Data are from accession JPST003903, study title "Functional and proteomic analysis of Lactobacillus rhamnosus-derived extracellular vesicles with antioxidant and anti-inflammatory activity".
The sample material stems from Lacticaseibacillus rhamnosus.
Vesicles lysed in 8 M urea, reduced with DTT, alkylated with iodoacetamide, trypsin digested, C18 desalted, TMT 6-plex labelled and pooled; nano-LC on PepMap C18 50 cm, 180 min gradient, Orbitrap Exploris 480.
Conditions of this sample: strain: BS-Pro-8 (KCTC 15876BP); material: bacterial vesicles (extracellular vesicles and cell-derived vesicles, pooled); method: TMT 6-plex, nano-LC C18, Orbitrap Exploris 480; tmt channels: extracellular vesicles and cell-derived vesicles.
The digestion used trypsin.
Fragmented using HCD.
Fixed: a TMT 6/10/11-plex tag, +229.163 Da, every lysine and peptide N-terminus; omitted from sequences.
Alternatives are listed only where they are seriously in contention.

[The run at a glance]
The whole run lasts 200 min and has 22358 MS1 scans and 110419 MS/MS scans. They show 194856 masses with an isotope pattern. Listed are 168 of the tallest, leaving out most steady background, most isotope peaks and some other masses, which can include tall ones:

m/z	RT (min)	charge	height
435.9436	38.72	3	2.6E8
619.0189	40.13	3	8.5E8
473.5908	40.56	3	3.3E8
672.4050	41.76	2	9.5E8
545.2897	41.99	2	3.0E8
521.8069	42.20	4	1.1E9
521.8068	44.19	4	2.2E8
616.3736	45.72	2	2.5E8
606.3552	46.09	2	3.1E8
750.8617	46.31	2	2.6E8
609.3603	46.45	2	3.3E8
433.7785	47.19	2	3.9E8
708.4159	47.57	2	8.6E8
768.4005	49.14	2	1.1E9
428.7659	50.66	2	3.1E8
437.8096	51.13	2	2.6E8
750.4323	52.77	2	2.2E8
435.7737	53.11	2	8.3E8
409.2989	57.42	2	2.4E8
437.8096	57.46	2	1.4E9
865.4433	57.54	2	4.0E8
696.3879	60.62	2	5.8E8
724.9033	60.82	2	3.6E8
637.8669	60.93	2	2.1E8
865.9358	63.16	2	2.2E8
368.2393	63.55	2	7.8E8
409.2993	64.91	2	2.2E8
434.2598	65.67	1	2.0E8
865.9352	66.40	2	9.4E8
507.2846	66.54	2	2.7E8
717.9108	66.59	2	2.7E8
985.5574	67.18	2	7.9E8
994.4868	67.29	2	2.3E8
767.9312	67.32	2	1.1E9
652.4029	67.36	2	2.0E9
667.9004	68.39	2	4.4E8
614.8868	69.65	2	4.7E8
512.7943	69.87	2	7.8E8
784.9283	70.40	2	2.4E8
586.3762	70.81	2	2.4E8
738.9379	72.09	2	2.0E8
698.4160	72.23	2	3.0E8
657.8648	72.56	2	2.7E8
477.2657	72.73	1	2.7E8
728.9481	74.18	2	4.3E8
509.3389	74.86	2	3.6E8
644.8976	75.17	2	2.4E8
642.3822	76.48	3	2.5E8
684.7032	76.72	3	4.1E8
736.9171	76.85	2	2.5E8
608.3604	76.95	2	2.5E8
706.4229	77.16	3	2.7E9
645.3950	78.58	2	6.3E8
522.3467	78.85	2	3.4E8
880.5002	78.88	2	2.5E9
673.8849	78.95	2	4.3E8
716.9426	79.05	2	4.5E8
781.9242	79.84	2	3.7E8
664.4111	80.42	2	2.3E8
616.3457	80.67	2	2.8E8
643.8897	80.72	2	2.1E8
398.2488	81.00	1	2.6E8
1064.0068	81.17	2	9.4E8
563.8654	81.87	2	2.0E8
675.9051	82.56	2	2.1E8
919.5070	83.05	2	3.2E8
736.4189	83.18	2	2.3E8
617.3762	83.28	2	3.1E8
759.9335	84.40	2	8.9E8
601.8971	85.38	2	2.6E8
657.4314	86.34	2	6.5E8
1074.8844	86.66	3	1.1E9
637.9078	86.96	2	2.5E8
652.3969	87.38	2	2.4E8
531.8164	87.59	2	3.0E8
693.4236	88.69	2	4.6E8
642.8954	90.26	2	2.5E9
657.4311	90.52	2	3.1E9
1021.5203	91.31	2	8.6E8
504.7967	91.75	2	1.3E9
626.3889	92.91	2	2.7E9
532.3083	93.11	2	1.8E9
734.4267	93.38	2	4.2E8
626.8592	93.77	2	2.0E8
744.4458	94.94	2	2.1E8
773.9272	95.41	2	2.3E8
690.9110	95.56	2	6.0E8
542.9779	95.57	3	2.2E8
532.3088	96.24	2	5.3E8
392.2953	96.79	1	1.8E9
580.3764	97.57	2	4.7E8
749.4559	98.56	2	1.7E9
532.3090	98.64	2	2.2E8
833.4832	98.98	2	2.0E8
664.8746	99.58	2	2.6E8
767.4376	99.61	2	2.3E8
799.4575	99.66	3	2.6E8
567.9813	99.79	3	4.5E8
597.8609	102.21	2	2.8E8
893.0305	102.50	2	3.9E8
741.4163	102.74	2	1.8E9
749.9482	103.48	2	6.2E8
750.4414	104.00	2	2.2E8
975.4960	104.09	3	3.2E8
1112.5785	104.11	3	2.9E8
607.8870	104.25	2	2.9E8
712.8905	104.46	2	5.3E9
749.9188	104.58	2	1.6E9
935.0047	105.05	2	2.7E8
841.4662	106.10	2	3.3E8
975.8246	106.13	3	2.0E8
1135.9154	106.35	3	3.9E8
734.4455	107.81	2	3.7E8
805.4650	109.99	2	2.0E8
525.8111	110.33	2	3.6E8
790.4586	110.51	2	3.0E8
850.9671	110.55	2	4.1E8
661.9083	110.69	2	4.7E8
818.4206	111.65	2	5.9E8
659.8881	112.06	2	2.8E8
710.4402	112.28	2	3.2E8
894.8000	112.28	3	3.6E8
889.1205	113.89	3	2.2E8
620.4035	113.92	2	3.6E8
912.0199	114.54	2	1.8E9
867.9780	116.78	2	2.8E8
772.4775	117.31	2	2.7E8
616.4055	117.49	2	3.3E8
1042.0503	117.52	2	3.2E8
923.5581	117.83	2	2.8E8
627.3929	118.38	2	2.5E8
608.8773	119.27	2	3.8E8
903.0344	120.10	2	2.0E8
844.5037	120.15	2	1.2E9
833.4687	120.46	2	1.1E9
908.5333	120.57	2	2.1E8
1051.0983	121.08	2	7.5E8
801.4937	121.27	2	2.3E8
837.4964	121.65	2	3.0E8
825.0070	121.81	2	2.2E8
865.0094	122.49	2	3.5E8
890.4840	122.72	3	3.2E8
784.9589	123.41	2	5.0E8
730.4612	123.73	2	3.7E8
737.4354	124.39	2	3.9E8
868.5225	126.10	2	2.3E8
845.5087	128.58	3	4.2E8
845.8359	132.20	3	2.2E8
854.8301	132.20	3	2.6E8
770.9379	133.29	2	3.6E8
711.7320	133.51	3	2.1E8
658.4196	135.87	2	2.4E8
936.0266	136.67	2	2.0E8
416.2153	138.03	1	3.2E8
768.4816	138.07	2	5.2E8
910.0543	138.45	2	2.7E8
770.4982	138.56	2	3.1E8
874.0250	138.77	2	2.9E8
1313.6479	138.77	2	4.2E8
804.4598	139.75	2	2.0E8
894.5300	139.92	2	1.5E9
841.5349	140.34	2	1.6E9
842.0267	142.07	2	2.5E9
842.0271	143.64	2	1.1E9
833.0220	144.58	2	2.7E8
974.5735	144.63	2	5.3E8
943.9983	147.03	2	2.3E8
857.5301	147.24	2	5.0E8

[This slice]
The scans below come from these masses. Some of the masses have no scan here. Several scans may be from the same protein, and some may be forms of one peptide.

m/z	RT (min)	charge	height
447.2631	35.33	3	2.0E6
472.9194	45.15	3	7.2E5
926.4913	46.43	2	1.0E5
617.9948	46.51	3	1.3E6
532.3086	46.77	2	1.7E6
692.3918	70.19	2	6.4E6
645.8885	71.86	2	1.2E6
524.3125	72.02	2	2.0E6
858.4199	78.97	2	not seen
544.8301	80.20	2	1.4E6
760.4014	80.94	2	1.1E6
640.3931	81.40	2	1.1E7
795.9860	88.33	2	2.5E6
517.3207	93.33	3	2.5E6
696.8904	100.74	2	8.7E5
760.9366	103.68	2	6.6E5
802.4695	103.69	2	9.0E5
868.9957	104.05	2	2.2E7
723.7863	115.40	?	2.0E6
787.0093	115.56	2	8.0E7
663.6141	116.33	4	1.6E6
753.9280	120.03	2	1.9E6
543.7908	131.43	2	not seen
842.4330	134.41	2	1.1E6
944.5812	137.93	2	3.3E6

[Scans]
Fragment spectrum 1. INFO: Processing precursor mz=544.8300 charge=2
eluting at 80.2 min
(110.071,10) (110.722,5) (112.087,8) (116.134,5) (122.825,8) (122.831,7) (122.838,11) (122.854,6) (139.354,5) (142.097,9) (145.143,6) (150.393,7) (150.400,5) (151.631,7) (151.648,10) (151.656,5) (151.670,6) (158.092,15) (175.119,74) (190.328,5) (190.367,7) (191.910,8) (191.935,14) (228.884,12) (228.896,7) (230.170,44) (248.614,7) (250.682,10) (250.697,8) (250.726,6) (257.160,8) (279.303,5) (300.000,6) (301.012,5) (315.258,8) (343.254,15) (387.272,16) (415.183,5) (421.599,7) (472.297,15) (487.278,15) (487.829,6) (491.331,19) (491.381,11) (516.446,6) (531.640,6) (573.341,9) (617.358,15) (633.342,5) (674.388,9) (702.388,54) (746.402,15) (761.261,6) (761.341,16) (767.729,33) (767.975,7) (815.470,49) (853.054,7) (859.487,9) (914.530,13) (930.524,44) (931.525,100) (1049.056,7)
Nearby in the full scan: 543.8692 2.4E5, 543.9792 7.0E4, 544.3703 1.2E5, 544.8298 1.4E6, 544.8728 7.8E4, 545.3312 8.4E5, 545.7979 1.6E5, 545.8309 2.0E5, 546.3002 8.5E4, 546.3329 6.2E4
Labelled peaks:
- 175.12: y1 +R
- 387.27: y3 +LV
- 617.36: y5 +TE
- 746.40: y6 +E
- 343.25: b1 +L
- 472.30: b2 +E
- 573.34: b3 +T
- 702.39: b4 +E
- 815.47: b5 +L
- 914.53: b6 +V
- 158.09: y1-NH3
- 257.16: y2-NH3
- 315.26: a1
- 674.39: a4
- 112.09: imm(R-NH3)
- 230.17: intact tag
Top candidate: LETELVR, probability 99%
Protein: Uncharacterized protein (CYJ91_05835, A0AAP8LW48)

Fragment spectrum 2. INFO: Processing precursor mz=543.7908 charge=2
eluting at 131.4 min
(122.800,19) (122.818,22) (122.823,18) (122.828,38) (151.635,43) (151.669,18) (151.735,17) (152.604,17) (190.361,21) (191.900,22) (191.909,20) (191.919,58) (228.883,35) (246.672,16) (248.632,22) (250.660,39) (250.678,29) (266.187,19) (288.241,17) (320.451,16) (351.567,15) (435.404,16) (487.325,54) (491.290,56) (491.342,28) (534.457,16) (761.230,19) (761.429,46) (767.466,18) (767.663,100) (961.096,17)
Labelled peaks: none
Top candidate: no reliable match

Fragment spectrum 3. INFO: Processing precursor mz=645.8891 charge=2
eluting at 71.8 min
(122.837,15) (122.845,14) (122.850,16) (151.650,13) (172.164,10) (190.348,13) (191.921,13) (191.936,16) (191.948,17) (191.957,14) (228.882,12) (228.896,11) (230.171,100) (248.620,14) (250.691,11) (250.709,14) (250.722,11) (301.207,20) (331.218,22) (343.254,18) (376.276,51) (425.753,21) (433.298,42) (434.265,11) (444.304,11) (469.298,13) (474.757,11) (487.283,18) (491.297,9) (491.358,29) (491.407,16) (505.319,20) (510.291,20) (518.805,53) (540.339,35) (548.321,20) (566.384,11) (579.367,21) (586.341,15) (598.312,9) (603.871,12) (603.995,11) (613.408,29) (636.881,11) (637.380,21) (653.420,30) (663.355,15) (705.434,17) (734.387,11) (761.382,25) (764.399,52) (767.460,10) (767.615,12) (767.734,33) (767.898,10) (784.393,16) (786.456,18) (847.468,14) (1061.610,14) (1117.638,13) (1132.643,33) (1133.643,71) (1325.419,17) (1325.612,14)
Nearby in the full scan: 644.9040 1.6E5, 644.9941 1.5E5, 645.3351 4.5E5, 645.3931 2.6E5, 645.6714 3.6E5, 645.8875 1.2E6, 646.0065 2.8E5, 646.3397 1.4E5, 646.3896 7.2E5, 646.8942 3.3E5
Labelled peaks:
- 376.28: y1 +K
- 505.32: y2 +E
- 734.39: y4 +ND
- 847.47: y5 +L
- 331.22: b1 +T
- 444.30: b2 +L
- 786.46: b5 +LND
- 653.42: b4-H2O
- 636.88: precursor-H2O++
- 637.38: precursor-NH3++
- 230.17: intact tag
Top candidate: TLLNDEK, probability 65%
Protein: HAD family hydrolase (BWR10_14220, A0AAX0JYB2), if the peptide is right

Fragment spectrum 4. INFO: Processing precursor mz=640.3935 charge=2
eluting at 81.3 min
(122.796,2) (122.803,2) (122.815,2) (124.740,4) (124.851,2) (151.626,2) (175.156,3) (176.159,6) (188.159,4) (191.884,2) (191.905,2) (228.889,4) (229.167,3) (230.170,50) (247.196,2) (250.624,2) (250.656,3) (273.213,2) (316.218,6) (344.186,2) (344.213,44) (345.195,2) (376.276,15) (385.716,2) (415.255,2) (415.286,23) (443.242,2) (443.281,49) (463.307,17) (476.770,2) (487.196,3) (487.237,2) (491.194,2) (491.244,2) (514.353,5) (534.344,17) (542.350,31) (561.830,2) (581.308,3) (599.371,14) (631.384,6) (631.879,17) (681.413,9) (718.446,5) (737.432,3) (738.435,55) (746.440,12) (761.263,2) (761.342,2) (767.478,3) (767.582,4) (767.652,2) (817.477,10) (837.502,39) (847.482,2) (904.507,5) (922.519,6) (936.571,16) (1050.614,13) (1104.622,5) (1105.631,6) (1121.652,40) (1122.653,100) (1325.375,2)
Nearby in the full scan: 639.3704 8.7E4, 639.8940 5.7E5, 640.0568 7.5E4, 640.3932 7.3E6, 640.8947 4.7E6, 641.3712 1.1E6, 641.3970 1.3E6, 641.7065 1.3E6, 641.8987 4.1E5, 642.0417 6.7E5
Labelled peaks:
- 376.28: y1 +K
- 463.31: y2 +S
- 534.34: y3 +A
- 681.41: y4 +F
- 738.44: y5 +G
- 837.50: y6 +V
- 936.57: y7 +V
- 344.21: b1 +N
- 443.28: b2 +V
- 542.35: b3 +V
- 599.37: b4 +G
- 746.44: b5 +F
- 817.48: b6 +A
- 904.51: b7 +S
- 316.22: a1
- 415.29: a2
- 514.35: a3
- 718.45: a5
- 631.38: precursor-H2O++
- 631.88: precursor-NH3++
- 230.17: intact tag
Top candidate: NVVGFASK, probability 99%
Protein: Protein RecA (recA, A0A7Y7UJG0)

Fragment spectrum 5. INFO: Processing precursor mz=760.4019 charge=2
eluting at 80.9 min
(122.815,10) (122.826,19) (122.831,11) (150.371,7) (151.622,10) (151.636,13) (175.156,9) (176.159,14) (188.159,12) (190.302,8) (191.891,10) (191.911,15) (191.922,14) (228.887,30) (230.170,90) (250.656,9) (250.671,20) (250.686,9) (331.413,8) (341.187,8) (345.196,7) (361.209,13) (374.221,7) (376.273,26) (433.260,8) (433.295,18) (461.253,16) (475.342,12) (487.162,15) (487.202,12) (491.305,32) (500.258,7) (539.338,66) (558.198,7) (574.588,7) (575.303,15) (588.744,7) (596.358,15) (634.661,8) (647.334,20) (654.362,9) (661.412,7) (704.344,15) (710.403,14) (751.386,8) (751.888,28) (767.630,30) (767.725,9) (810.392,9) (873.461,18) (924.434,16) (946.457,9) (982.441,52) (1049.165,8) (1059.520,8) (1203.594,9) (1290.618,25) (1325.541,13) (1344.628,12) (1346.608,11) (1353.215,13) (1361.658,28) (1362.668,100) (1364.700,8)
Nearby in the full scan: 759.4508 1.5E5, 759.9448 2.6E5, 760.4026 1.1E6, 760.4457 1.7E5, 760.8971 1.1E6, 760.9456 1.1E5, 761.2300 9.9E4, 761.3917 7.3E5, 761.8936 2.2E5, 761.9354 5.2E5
Labelled peaks:
- 376.27: y1 +K
- 433.30: y2 +G
- 596.36: y3 +Y
- 710.40: y4 +N
- 873.46: y5 +Y
- 1203.59: y8 +GSW
- 374.22: b2 +SG
- 461.25: b3 +S
- 647.33: b4 +W
- 810.39: b5 +Y
- 924.43: b6 +N
- 433.26: a3
- 751.39: precursor-H2O++
- 751.89: precursor-NH3++
- 230.17: intact tag
Top candidate: SGSWYNYGK, probability 99%
Protein: Protein RecA (recA, A0A7Y7UJG0)

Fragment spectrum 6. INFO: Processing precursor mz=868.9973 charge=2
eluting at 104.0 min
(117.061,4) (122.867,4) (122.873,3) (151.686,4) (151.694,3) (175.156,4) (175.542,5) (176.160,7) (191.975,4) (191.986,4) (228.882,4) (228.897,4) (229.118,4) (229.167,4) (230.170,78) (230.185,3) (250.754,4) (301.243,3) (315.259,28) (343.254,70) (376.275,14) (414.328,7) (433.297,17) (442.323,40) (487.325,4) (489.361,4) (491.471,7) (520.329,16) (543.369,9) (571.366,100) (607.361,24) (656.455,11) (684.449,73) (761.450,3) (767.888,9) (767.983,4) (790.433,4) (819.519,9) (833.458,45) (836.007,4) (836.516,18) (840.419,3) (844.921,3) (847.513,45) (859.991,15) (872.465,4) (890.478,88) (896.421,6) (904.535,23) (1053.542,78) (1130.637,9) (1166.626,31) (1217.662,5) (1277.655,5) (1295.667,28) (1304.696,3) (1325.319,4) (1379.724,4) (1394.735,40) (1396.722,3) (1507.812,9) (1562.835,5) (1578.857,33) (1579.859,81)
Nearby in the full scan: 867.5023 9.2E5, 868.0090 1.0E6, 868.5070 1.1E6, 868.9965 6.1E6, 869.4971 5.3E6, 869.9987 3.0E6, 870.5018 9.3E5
Labelled peaks:
- 376.28: y1 +K
- 433.30: y2 +G
- 520.33: y3 +S
- 607.36: y4 +S
- 833.46: y6 +PE
- 890.48: y7 +G
- 1053.54: y8 +Y
- 1166.63: y9 +I
- 1295.67: y10 +E
- 1394.74: y11 +V
- 343.25: b1 +I
- 442.32: b2 +V
- 571.37: b3 +E
- 684.45: b4 +I
- 847.51: b5 +Y
- 904.54: b6 +G
- 1130.64: b8 +PE
- 1217.66: b9 +S
- 1304.70: b10 +S
- 872.47: y7-H2O
- 1277.66: y10-H2O
- 315.26: a1
- 414.33: a2
- 543.37: a3
- 656.46: a4
- 819.52: a5
- 859.99: precursor-H2O++
- 229.12: internal-VE
- 230.17: intact tag
Top candidate: IVEIYGPESSGK, probability 99%
Protein: Protein RecA (recA, A0A7Y7UJG0)

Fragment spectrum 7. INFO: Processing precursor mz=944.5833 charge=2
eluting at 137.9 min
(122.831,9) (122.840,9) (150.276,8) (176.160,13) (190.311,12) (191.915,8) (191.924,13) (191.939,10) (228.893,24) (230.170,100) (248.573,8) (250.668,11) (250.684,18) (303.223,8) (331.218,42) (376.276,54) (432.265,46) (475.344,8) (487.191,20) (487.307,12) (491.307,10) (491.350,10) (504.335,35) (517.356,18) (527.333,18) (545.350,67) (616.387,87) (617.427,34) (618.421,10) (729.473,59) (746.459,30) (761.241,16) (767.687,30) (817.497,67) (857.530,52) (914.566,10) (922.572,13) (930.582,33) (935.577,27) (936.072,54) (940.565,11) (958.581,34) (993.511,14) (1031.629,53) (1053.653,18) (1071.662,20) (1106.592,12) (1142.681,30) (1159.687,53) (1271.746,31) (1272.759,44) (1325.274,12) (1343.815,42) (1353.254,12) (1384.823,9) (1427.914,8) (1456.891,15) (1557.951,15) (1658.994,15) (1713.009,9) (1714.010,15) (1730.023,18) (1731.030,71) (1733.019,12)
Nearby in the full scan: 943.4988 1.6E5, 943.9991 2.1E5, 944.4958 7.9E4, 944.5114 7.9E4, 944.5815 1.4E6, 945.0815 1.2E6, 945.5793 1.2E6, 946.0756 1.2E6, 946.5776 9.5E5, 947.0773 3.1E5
Labelled peaks:
- 376.28: y1 +K
- 504.34: y2 +Q
- 746.46: y4 +EL
- 817.50: y5 +A
- 930.58: y6 +I
- 1031.63: y7 +T
- 1159.69: y8 +Q
- 1272.76: y9 +L
- 1343.82: y10 +A
- 1456.89: y11 +I
- 1557.95: y12 +T
- 331.22: b1 +T
- 432.27: b2 +T
- 545.35: b3 +I
- 616.39: b4 +A
- 729.47: b5 +L
- 857.53: b6 +Q
- 958.58: b7 +T
- 1071.66: b8 +I
- 1271.75: b10 +AE
- 1384.82: b11 +L
- 487.31: y2-NH3
- 527.33: b3-H2O
- 940.57: b7-H2O
- 1053.65: b8-H2O
- 303.22: a1
- 517.36: a3
- 935.58: precursor-H2O++
- 936.07: precursor-NH3++
- 230.17: intact tag
Top candidate: TTIALQTIAELQK, probability 99%
Protein: Protein RecA (recA, A0A7Y7UJG0)

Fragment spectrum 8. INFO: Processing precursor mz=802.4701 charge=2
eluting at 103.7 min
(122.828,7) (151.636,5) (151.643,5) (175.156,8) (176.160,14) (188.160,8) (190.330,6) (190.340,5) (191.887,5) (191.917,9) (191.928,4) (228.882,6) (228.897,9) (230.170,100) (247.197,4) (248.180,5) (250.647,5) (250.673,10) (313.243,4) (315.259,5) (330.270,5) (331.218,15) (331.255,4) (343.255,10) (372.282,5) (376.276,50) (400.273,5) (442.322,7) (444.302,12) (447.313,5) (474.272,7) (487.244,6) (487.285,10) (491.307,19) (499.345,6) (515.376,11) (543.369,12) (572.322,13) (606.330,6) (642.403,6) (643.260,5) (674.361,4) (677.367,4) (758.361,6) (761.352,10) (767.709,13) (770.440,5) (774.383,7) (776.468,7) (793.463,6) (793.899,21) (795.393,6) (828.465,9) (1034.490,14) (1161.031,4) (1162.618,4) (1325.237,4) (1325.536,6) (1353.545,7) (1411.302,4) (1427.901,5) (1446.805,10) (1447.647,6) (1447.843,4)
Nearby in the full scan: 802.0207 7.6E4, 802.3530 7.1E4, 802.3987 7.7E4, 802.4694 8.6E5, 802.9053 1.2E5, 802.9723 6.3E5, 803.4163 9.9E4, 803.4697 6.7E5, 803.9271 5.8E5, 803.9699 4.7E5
Labelled peaks:
- 376.28: y1 +K
- 447.31: y2 +A
- 776.47: y5 +SLE
- 1162.62: y9
- 343.26: b1 +L
- 442.32: b2 +V
- 642.40: b4 +AE
- 828.47: b6 +AD
- 315.26: a1
- 793.46: precursor-H2O++
- 230.17: intact tag
Top candidate: LVAEADSLEAK, probability 99%
Protein: Polysaccharide biosynthesis protein (CYJ91_10380, A0A179Y7G7)

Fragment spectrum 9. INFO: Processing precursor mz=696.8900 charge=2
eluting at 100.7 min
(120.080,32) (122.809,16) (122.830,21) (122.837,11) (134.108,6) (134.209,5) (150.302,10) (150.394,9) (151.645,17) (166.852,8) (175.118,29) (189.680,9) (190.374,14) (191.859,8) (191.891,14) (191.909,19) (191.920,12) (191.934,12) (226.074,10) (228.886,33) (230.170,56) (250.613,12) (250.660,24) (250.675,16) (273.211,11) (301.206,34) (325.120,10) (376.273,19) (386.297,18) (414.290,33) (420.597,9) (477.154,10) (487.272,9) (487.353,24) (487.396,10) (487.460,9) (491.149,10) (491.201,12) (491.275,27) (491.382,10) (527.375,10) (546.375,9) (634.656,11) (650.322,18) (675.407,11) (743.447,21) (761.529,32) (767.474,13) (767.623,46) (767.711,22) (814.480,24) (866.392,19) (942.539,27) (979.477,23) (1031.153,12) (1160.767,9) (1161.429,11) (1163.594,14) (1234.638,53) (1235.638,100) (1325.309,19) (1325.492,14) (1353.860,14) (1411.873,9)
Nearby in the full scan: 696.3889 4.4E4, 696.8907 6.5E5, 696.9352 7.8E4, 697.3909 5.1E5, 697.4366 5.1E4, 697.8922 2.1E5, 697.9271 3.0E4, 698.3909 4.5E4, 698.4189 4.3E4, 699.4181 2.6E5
Labelled peaks:
- 175.12: y1 +R
- 650.32: y6
- 866.39: y8 +SE
- 979.48: y9 +I
- 301.21: b1 +A
- 414.29: b2 +I
- 527.38: b3 +I
- 743.45: b5 +SE
- 814.48: b6 +A
- 942.54: b8 +AG
- 273.21: a1
- 386.30: a2
- 120.08: imm(F)
- 230.17: intact tag
Top candidate: AIISEAAGFER, probability 99%
Protein: Uncharacterized protein (CYJ91_05835, A0AAP8LW48)

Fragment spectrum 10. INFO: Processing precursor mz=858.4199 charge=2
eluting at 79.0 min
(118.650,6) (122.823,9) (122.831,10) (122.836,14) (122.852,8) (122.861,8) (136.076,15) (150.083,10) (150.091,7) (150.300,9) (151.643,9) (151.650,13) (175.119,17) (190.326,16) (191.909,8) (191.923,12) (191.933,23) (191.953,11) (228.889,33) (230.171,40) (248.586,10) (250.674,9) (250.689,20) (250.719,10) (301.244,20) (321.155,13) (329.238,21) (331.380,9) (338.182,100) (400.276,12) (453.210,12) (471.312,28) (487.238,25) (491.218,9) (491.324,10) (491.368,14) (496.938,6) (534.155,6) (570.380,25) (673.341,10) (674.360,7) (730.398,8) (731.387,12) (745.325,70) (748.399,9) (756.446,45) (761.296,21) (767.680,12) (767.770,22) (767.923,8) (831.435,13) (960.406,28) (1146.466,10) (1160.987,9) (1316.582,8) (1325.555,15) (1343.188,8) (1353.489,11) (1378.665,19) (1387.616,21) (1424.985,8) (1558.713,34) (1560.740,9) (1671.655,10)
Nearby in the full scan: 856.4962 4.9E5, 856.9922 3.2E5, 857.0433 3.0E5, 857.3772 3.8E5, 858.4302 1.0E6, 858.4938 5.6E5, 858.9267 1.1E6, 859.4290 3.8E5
Labelled peaks:
- 175.12: y1 +R
- 338.18: y2 +Y
- 453.21: y3 +D
- 960.41: y7
- 1146.47: y9 +AD
- 1316.58: y11 +AV
- 1387.62: y12 +A
- 329.24: b1 +V
- 400.28: b2 +A
- 471.31: b3 +A
- 570.38: b4 +V
- 756.45: b6 +AD
- 1378.67: b11
- 321.16: y2-NH3
- 301.24: a1
- 136.08: imm(Y)
- 230.17: intact tag
Top candidate: VAAVADYQTDDYR, probability 90%
Protein: HAD family hydrolase (BWR10_14220, A0AAX0JYB2)

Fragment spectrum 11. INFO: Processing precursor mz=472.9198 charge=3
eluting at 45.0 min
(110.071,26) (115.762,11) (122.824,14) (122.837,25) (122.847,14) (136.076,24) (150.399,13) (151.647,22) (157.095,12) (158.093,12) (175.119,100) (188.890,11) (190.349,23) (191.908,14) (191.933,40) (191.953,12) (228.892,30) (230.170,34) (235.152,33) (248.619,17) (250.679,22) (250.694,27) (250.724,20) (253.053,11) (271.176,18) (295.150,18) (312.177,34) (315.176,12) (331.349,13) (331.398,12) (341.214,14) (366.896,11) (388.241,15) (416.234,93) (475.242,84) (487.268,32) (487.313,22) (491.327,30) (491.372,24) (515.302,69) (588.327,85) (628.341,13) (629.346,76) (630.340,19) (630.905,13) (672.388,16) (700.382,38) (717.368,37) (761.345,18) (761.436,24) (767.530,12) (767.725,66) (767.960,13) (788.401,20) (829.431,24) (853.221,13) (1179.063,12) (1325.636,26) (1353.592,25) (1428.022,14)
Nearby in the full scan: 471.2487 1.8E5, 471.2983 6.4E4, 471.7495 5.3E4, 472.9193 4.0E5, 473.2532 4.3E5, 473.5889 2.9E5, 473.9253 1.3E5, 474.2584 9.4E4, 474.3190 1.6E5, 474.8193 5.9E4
Labelled peaks:
- 175.12: y1 +R
- 312.18: y2 +H
- 475.24: y3 +Y
- 588.33: y4 +L
- 717.37: y5 +E
- 788.40: y6 +A
- 416.23: b2 +GE
- 515.30: b3 +V
- 629.35: b4 +N
- 700.38: b5 +A
- 829.43: b6 +E
- 158.09: y1-NH3
- 295.15: y2-NH3
- 388.24: a2
- 672.39: a5
- 110.07: imm(H)
- 136.08: imm(Y)
- 230.17: intact tag
Top candidate: GEVNAELYHR, probability 99%
Protein: Aspartate/glutamate racemase family protein (E6L36_13655, A0A171J4E0)

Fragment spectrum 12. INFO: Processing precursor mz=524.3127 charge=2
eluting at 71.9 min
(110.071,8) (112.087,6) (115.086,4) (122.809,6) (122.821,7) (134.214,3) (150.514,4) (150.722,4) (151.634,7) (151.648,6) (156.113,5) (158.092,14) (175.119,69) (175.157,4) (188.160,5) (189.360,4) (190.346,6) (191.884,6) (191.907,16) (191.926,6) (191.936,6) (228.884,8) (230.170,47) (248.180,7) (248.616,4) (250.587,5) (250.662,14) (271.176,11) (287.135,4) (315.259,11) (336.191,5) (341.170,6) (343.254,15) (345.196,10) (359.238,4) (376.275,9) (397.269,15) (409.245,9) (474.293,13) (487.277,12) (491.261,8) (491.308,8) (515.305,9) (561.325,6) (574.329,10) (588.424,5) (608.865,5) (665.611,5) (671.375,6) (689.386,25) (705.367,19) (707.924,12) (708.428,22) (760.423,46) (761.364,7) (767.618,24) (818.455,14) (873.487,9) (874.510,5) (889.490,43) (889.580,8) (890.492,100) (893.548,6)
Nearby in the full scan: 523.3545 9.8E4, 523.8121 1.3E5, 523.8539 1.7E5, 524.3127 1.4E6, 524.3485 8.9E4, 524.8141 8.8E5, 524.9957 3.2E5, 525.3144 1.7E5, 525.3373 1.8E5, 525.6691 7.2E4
Labelled peaks:
- 175.12: y1 +R
- 359.24: y3 +AL
- 574.33: y5 +SQ
- 705.37: y6 +M
- 343.25: b1 +L
- 474.29: b2 +M
- 561.33: b3 +S
- 689.39: b4 +Q
- 760.42: b5 +A
- 158.09: y1-NH3
- 271.18: y2-NH3
- 671.38: b4-H2O
- 315.26: a1
- 515.31: precursor-H2O++
- 287.14: internal-SQA
- 112.09: imm(R-NH3)
- 230.17: intact tag
Top candidate: LMSQALR, probability 98%
Protein: Protein RecA (recA, A0A7Y7UJG0)

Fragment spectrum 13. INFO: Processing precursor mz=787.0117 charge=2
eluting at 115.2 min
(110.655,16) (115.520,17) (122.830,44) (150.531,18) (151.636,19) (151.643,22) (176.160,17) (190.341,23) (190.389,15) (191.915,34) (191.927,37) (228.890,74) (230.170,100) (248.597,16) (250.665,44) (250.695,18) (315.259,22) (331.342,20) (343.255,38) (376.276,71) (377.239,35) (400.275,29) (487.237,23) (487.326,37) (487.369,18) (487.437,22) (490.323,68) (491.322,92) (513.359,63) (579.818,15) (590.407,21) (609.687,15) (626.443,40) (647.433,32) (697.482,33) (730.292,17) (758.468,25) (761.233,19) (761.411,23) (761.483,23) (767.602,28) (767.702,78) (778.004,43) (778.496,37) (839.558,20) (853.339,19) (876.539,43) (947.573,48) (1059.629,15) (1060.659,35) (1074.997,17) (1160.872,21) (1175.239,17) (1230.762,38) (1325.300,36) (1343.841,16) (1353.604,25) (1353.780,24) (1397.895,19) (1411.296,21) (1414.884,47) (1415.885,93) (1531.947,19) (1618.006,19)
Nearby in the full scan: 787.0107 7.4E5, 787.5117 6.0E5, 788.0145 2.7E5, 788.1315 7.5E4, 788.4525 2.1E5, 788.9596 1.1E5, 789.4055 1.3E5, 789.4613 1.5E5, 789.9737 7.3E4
Labelled peaks:
- 376.28: y1 +K
- 590.41: y3 +TI
- 647.43: y4 +G
- 876.54: y6 +TQ
- 947.57: y7 +A
- 1060.66: y8 +I
- 1230.76: y10 +GL
- 343.26: b1 +I
- 400.28: b2 +G
- 513.36: b3 +L
- 626.44: b4 +I
- 697.48: b5 +A
- 758.47: y5-NH3
- 315.26: a1
- 778.00: precursor-H2O++
- 778.50: precursor-NH3++
- 230.17: intact tag
Top candidate: IGLIATQGTIK, probability 99%
Protein: Aspartate/glutamate racemase family protein (E6L36_13655, A0A171J4E0)

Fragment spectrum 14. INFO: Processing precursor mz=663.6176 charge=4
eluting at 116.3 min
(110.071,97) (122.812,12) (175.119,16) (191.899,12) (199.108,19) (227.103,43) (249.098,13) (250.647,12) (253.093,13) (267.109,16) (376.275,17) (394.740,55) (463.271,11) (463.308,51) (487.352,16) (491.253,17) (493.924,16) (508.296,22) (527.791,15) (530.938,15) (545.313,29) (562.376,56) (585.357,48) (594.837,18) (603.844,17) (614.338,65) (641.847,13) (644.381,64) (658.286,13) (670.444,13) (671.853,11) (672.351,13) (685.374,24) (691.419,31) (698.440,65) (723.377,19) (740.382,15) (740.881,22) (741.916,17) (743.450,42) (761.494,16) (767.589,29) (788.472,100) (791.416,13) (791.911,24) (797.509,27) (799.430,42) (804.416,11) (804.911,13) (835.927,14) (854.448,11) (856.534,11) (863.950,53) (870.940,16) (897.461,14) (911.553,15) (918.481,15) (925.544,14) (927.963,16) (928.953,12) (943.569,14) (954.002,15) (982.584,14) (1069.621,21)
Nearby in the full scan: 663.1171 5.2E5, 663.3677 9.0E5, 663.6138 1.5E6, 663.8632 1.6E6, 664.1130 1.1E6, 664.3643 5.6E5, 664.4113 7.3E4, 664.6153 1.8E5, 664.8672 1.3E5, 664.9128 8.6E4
Labelled peaks:
- 376.28: y1 +K
- 463.31: y2 +S
- 562.38: y3 +V
- 691.42: y4 +E
- 788.47: y5 +P
- 394.74: y5++
- 463.27: y6++ +H
- 527.79: y7++ +E
- 641.85: y9++ +LD
- 723.38: y10++ +Y
- 791.91: y11++ +H
- 870.94: y13++ +AS
- 927.96: y14++ +N
- 585.36: b4
- 698.44: b5 +L
- 797.51: b6 +V
- 911.55: b7 +N
- 982.58: b8 +A
- 1069.62: b9 +S
- 603.84: b10++ +H
- 685.37: b11++ +Y
- 741.92: b12++ +L
- 799.43: b13++ +D
- 863.95: b14++ +E
- 594.84: b10-H2O++
- 670.44: a5
- 199.11: internal-PE-CO
- 227.10: internal-PE
- 249.10: internal-EH-H2O
- 267.11: internal-EH
- 110.07: imm(H)
Top candidate: LGQGLVNASHYLDEHPEVSK, probability 90%
Protein: Protein RecA (recA, A0A7Y7UJG0)

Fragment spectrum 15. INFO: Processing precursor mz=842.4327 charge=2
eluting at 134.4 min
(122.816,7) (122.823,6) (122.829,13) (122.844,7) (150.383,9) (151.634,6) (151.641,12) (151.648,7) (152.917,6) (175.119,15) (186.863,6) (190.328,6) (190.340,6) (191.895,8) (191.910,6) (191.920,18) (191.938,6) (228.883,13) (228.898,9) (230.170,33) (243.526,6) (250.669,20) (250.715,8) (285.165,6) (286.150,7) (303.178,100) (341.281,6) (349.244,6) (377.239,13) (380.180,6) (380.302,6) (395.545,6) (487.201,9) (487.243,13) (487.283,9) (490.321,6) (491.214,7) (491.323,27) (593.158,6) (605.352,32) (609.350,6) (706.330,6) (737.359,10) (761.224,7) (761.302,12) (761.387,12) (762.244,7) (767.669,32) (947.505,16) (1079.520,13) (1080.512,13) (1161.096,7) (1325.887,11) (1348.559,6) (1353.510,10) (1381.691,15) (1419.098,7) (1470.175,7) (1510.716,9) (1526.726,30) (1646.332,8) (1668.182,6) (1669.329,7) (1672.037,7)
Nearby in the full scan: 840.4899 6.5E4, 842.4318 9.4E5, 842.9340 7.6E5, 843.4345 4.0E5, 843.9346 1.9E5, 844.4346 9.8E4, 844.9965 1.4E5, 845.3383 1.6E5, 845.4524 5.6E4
Labelled peaks:
- 175.12: y1 +R
- 303.18: y2 +Q
- 737.36: y6
- 1079.52: y9 +LND
- 377.24: b1 +F
- 490.32: b2 +I
- 605.35: b3 +D
- 947.51: b6 +LND
- 1381.69: b10
- 285.17: y2-H2O
- 286.15: y2-NH3
- 349.24: a1
- 230.17: intact tag
Top candidate: FIDLNDFTADQR, probability 99%
Protein: Sodium:proton antiporter (CYJ91_09340, A0AAP8J092)

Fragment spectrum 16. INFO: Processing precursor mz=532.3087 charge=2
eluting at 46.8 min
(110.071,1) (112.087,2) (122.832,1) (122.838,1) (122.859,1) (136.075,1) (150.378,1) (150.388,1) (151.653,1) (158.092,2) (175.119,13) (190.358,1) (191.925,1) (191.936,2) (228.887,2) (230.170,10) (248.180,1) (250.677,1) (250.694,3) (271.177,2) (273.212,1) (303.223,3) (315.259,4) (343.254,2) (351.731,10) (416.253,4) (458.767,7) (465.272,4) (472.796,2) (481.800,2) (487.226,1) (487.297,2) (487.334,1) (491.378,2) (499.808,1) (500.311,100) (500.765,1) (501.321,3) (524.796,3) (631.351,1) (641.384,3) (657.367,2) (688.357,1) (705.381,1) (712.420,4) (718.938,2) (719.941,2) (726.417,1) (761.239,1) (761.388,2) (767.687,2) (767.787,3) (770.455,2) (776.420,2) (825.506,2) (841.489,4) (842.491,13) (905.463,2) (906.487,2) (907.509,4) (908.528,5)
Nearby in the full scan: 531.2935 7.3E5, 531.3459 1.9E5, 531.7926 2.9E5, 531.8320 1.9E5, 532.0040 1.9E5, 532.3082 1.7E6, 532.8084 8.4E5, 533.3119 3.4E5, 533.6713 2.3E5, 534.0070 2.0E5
Against scan 12, the neutral mass is about 15.99 Da heavier. Shared peaks include that scan's b1 and y1. Moved by the same mass: that scan's b4 to 705.38, b5 to 776.42.
Labelled peaks:
- 175.12: y1 +R
- 487.30: y4 +QAL
- 343.25: b1 +L
- 705.38: b4 +M[Oxidation]SQ
- 776.42: b5 +A
- 158.09: y1-NH3
- 271.18: y2-NH3
- 657.37: y6-CH4SO
- 641.38: b4-CH4SO
- 688.36: b4-NH3
- 712.42: b5-CH4SO
- 825.51: b6-CH4SO
- 315.26: a1
- 500.31: precursor-CH4SO++
- 112.09: imm(R-NH3)
- 230.17: intact tag
Top candidate: LM[Oxidation]SQALR, probability 90%
Protein: Protein RecA (recA, A0A7Y7UJG0)

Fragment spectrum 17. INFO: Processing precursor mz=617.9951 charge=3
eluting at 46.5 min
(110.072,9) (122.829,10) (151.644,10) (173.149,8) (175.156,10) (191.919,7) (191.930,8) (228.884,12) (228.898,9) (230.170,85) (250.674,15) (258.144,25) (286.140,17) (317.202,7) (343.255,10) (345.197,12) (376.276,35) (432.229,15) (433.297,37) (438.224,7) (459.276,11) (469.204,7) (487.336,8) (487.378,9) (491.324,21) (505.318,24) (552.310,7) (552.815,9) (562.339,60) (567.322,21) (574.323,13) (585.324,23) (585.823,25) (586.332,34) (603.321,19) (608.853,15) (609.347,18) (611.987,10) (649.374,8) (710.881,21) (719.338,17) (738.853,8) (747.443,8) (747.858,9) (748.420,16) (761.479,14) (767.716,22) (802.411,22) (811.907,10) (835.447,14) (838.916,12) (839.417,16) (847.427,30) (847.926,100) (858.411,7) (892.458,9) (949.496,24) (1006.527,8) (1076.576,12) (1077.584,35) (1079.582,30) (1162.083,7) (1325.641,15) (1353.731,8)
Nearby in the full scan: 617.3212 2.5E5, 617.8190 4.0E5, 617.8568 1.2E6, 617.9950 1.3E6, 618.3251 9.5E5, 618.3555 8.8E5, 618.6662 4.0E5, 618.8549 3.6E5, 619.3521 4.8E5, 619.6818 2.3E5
Labelled peaks:
- 376.28: y1 +K
- 505.32: y2 +E
- 747.44: y4 +EL
- 567.32: y7++ +RET
- 710.88: y10++ +ATD
- 317.20: b1 +S
- 432.23: b2 +D
- 719.34: b5 +ATD
- 438.22: b6++ +R
- 738.85: b11++
- 858.41: b6-NH3
- 611.99: precursor-H2O+++
- 230.17: intact tag
Top candidate: SDATDRETELEK, probability 99%
Protein: Protein RecA (recA, A0A7Y7UJG0)

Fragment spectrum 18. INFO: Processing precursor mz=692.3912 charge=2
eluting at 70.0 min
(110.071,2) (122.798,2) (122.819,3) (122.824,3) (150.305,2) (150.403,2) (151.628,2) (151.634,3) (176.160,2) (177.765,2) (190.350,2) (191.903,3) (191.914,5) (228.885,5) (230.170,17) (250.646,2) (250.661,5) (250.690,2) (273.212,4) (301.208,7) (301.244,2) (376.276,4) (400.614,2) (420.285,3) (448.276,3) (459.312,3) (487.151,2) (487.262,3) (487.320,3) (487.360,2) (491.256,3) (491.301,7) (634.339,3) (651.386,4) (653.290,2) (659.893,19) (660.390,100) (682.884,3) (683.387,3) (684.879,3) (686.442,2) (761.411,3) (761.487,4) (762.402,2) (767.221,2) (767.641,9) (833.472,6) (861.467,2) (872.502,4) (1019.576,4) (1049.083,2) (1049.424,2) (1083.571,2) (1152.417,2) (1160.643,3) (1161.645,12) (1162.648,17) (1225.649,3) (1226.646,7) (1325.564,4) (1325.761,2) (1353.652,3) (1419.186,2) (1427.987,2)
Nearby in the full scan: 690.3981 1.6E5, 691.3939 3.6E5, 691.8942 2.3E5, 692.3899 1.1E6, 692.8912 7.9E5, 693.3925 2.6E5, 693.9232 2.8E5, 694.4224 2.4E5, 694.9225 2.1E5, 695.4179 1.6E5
Labelled peaks:
- 376.28: y1 +K
- 1083.57: y8
- 301.21: b1 +A
- 448.28: b2 +F
- 634.34: b4 +GE
- 762.40: b6 +GA
- 861.47: b7 +V
- 459.31: y2-CH4SO
- 686.44: y5-CH4SO
- 872.50: y7-CH4SO
- 1019.58: y8-CH4SO
- 273.21: a1
- 420.29: a2
- 833.47: a7
- 660.39: precursor-CH4SO++
- 683.39: precursor-H2O++
- 230.17: intact tag
Top candidate: AFGEGAVM[Oxidation]K, probability 90%
Protein: Protein RecA (recA, A0A7Y7UJG0)

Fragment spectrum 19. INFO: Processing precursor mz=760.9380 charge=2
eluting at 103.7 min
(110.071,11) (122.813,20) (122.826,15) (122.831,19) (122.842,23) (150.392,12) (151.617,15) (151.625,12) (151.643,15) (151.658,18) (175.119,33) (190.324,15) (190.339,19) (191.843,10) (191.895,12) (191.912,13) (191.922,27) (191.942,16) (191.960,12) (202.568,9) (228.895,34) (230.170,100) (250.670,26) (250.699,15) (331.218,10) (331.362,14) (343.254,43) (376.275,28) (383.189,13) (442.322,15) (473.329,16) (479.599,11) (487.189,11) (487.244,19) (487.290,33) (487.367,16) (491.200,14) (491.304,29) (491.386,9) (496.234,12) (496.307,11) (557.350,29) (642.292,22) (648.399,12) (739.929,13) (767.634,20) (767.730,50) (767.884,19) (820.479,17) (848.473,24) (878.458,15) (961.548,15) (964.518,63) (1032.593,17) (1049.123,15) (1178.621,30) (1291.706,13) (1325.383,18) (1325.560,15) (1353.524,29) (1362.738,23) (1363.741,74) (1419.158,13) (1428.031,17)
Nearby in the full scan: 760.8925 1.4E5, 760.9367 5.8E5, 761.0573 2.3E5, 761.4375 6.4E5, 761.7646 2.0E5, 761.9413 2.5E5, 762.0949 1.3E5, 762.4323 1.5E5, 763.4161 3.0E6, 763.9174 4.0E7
Labelled peaks:
- 175.12: y1 +R
- 964.52: y10
- 1178.62: y12 +VD
- 343.25: b1 +I
- 442.32: b2 +V
- 557.35: b3 +D
- 848.47: b6 +GYA
- 961.55: b7 +I
- 1032.59: b8 +A
- 820.48: a6
- 230.17: intact tag
Top candidate: IVDGYAIAGGVTR, probability 99%
Protein: Permease IIC component (celB, A0A508YSW4)

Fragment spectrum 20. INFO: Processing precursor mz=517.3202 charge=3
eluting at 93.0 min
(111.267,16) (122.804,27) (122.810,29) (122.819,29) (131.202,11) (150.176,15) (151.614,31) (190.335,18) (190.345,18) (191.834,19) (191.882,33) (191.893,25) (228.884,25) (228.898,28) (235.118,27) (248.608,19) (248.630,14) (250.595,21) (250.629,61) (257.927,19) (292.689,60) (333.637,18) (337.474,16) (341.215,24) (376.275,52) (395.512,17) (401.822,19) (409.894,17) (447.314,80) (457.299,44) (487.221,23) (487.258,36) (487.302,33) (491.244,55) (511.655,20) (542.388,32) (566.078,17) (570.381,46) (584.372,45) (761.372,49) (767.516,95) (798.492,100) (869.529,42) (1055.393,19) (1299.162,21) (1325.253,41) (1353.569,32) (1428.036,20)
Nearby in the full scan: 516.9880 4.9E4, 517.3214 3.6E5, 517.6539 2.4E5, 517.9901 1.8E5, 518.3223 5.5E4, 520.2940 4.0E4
Labelled peaks:
- 376.28: y1 +K
- 447.31: y2 +A
- 584.37: y3 +H
- 292.69: y3++
- 341.22: y4++ +P
- 457.30: b2 +LN
- 570.38: b3 +I
- 798.49: b5 +LD
- 869.53: b6 +A
- 542.39: a3
Top candidate: LNILDAPHAK, probability 95%
Protein: RNA-binding protein KhpA (khpA, A0A0J6WBG1)

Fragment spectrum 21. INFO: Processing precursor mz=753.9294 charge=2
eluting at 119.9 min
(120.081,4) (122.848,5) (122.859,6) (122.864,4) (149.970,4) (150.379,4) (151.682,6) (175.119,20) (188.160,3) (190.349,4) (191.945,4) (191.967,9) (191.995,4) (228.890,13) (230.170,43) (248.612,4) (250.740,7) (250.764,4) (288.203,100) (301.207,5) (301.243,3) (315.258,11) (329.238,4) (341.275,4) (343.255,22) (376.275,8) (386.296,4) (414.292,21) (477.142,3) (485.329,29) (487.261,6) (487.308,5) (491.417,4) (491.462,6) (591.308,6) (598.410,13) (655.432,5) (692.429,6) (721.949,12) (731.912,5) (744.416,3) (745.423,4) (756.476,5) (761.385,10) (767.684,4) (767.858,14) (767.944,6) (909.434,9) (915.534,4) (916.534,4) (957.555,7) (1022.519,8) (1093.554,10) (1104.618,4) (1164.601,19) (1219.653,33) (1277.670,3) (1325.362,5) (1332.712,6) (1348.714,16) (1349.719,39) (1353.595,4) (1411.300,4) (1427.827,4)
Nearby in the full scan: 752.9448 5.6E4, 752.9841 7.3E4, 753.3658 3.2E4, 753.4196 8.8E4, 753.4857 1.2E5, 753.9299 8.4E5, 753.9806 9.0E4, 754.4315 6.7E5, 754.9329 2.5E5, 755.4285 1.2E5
Labelled peaks:
- 175.12: y1 +R
- 288.20: y2 +I
- 909.43: y8
- 1022.52: y9 +L
- 1093.55: y10 +A
- 1164.60: y11 +A
- 343.26: b1 +L
- 414.29: b2 +A
- 485.33: b3 +A
- 598.41: b4 +L
- 655.43: b5 +G
- 756.48: b6 +T
- 957.56: b8 +SN
- 1104.62: b9 +F
- 1219.65: b10 +D
- 1332.71: b11 +I
- 315.26: a1
- 386.30: a2
- 745.42: precursor-NH3++
- 120.08: imm(F)
- 230.17: intact tag
Top candidate: LAALGTSNFDIR, probability 99%
Protein: Glycosyl transferase (BWR10_04735, A0AAX0K3Y6)

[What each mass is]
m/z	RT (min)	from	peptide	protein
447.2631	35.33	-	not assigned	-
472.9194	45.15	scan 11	GEVNAELYHR	Aspartate/glutamate racemase family protein (A0A171J4E0)
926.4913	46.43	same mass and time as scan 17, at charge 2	SDATDRETELEK	recA
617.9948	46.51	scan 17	SDATDRETELEK	recA
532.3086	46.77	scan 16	LM[Oxidation]SQALR	recA
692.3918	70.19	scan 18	AFGEGAVM[Oxidation]K	recA
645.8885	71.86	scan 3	TLLNDEK (uncertain)	HAD family hydrolase (A0AAX0JYB2), if the peptide is right
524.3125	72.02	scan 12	LMSQALR	recA
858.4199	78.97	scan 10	VAAVADYQTDDYR	HAD family hydrolase (A0AAX0JYB2)
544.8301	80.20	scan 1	LETELVR	Uncharacterized protein (A0AAP8LW48)
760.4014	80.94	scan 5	SGSWYNYGK	recA
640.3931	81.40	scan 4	NVVGFASK	recA
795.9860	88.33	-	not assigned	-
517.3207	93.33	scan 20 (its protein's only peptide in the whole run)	LNILDAPHAK	khpA (rests on one peptide)
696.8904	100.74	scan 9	AIISEAAGFER	Uncharacterized protein (A0AAP8LW48)
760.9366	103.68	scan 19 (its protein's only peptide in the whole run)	IVDGYAIAGGVTR	celB (rests on one peptide)
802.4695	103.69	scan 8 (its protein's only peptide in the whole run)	LVAEADSLEAK	Polysaccharide biosynthesis protein (A0A179Y7G7) (rests on one peptide)
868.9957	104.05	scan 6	IVEIYGPESSGK	recA
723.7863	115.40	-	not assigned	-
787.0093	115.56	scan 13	IGLIATQGTIK	Aspartate/glutamate racemase family protein (A0A171J4E0)
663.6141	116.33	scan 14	LGQGLVNASHYLDEHPEVSK	recA
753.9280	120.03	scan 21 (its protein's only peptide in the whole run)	LAALGTSNFDIR	Glycosyl transferase (A0AAX0K3Y6) (rests on one peptide)
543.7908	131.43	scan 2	not assigned	-
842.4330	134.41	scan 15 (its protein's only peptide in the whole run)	FIDLNDFTADQR	Sodium:proton antiporter (A0AAP8J092) (rests on one peptide)
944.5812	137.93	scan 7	TTIALQTIAELQK	recA

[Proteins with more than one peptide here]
- Scans 1 and 9: 2 peptides of Uncharacterized protein (CYJ91_05835, A0AAP8LW48). These scans cover residues 179-185 and 310-320 of its 387 residues.
- Scans 4, 5, 6, 7, 12, 14, 16, 17 and 18: 8 peptides of Protein RecA (recA, A0A7Y7UJG0). These scans cover residues 14-25, 33-41, 74-98, 183-189, 249-256, 304-312 and 315-334 of its 395 residues.
- Scans 11 and 13: 2 peptides of Aspartate/glutamate racemase family protein (E6L36_13655, A0A171J4E0). These scans cover residues 123-133 and 171-180 of its 250 residues.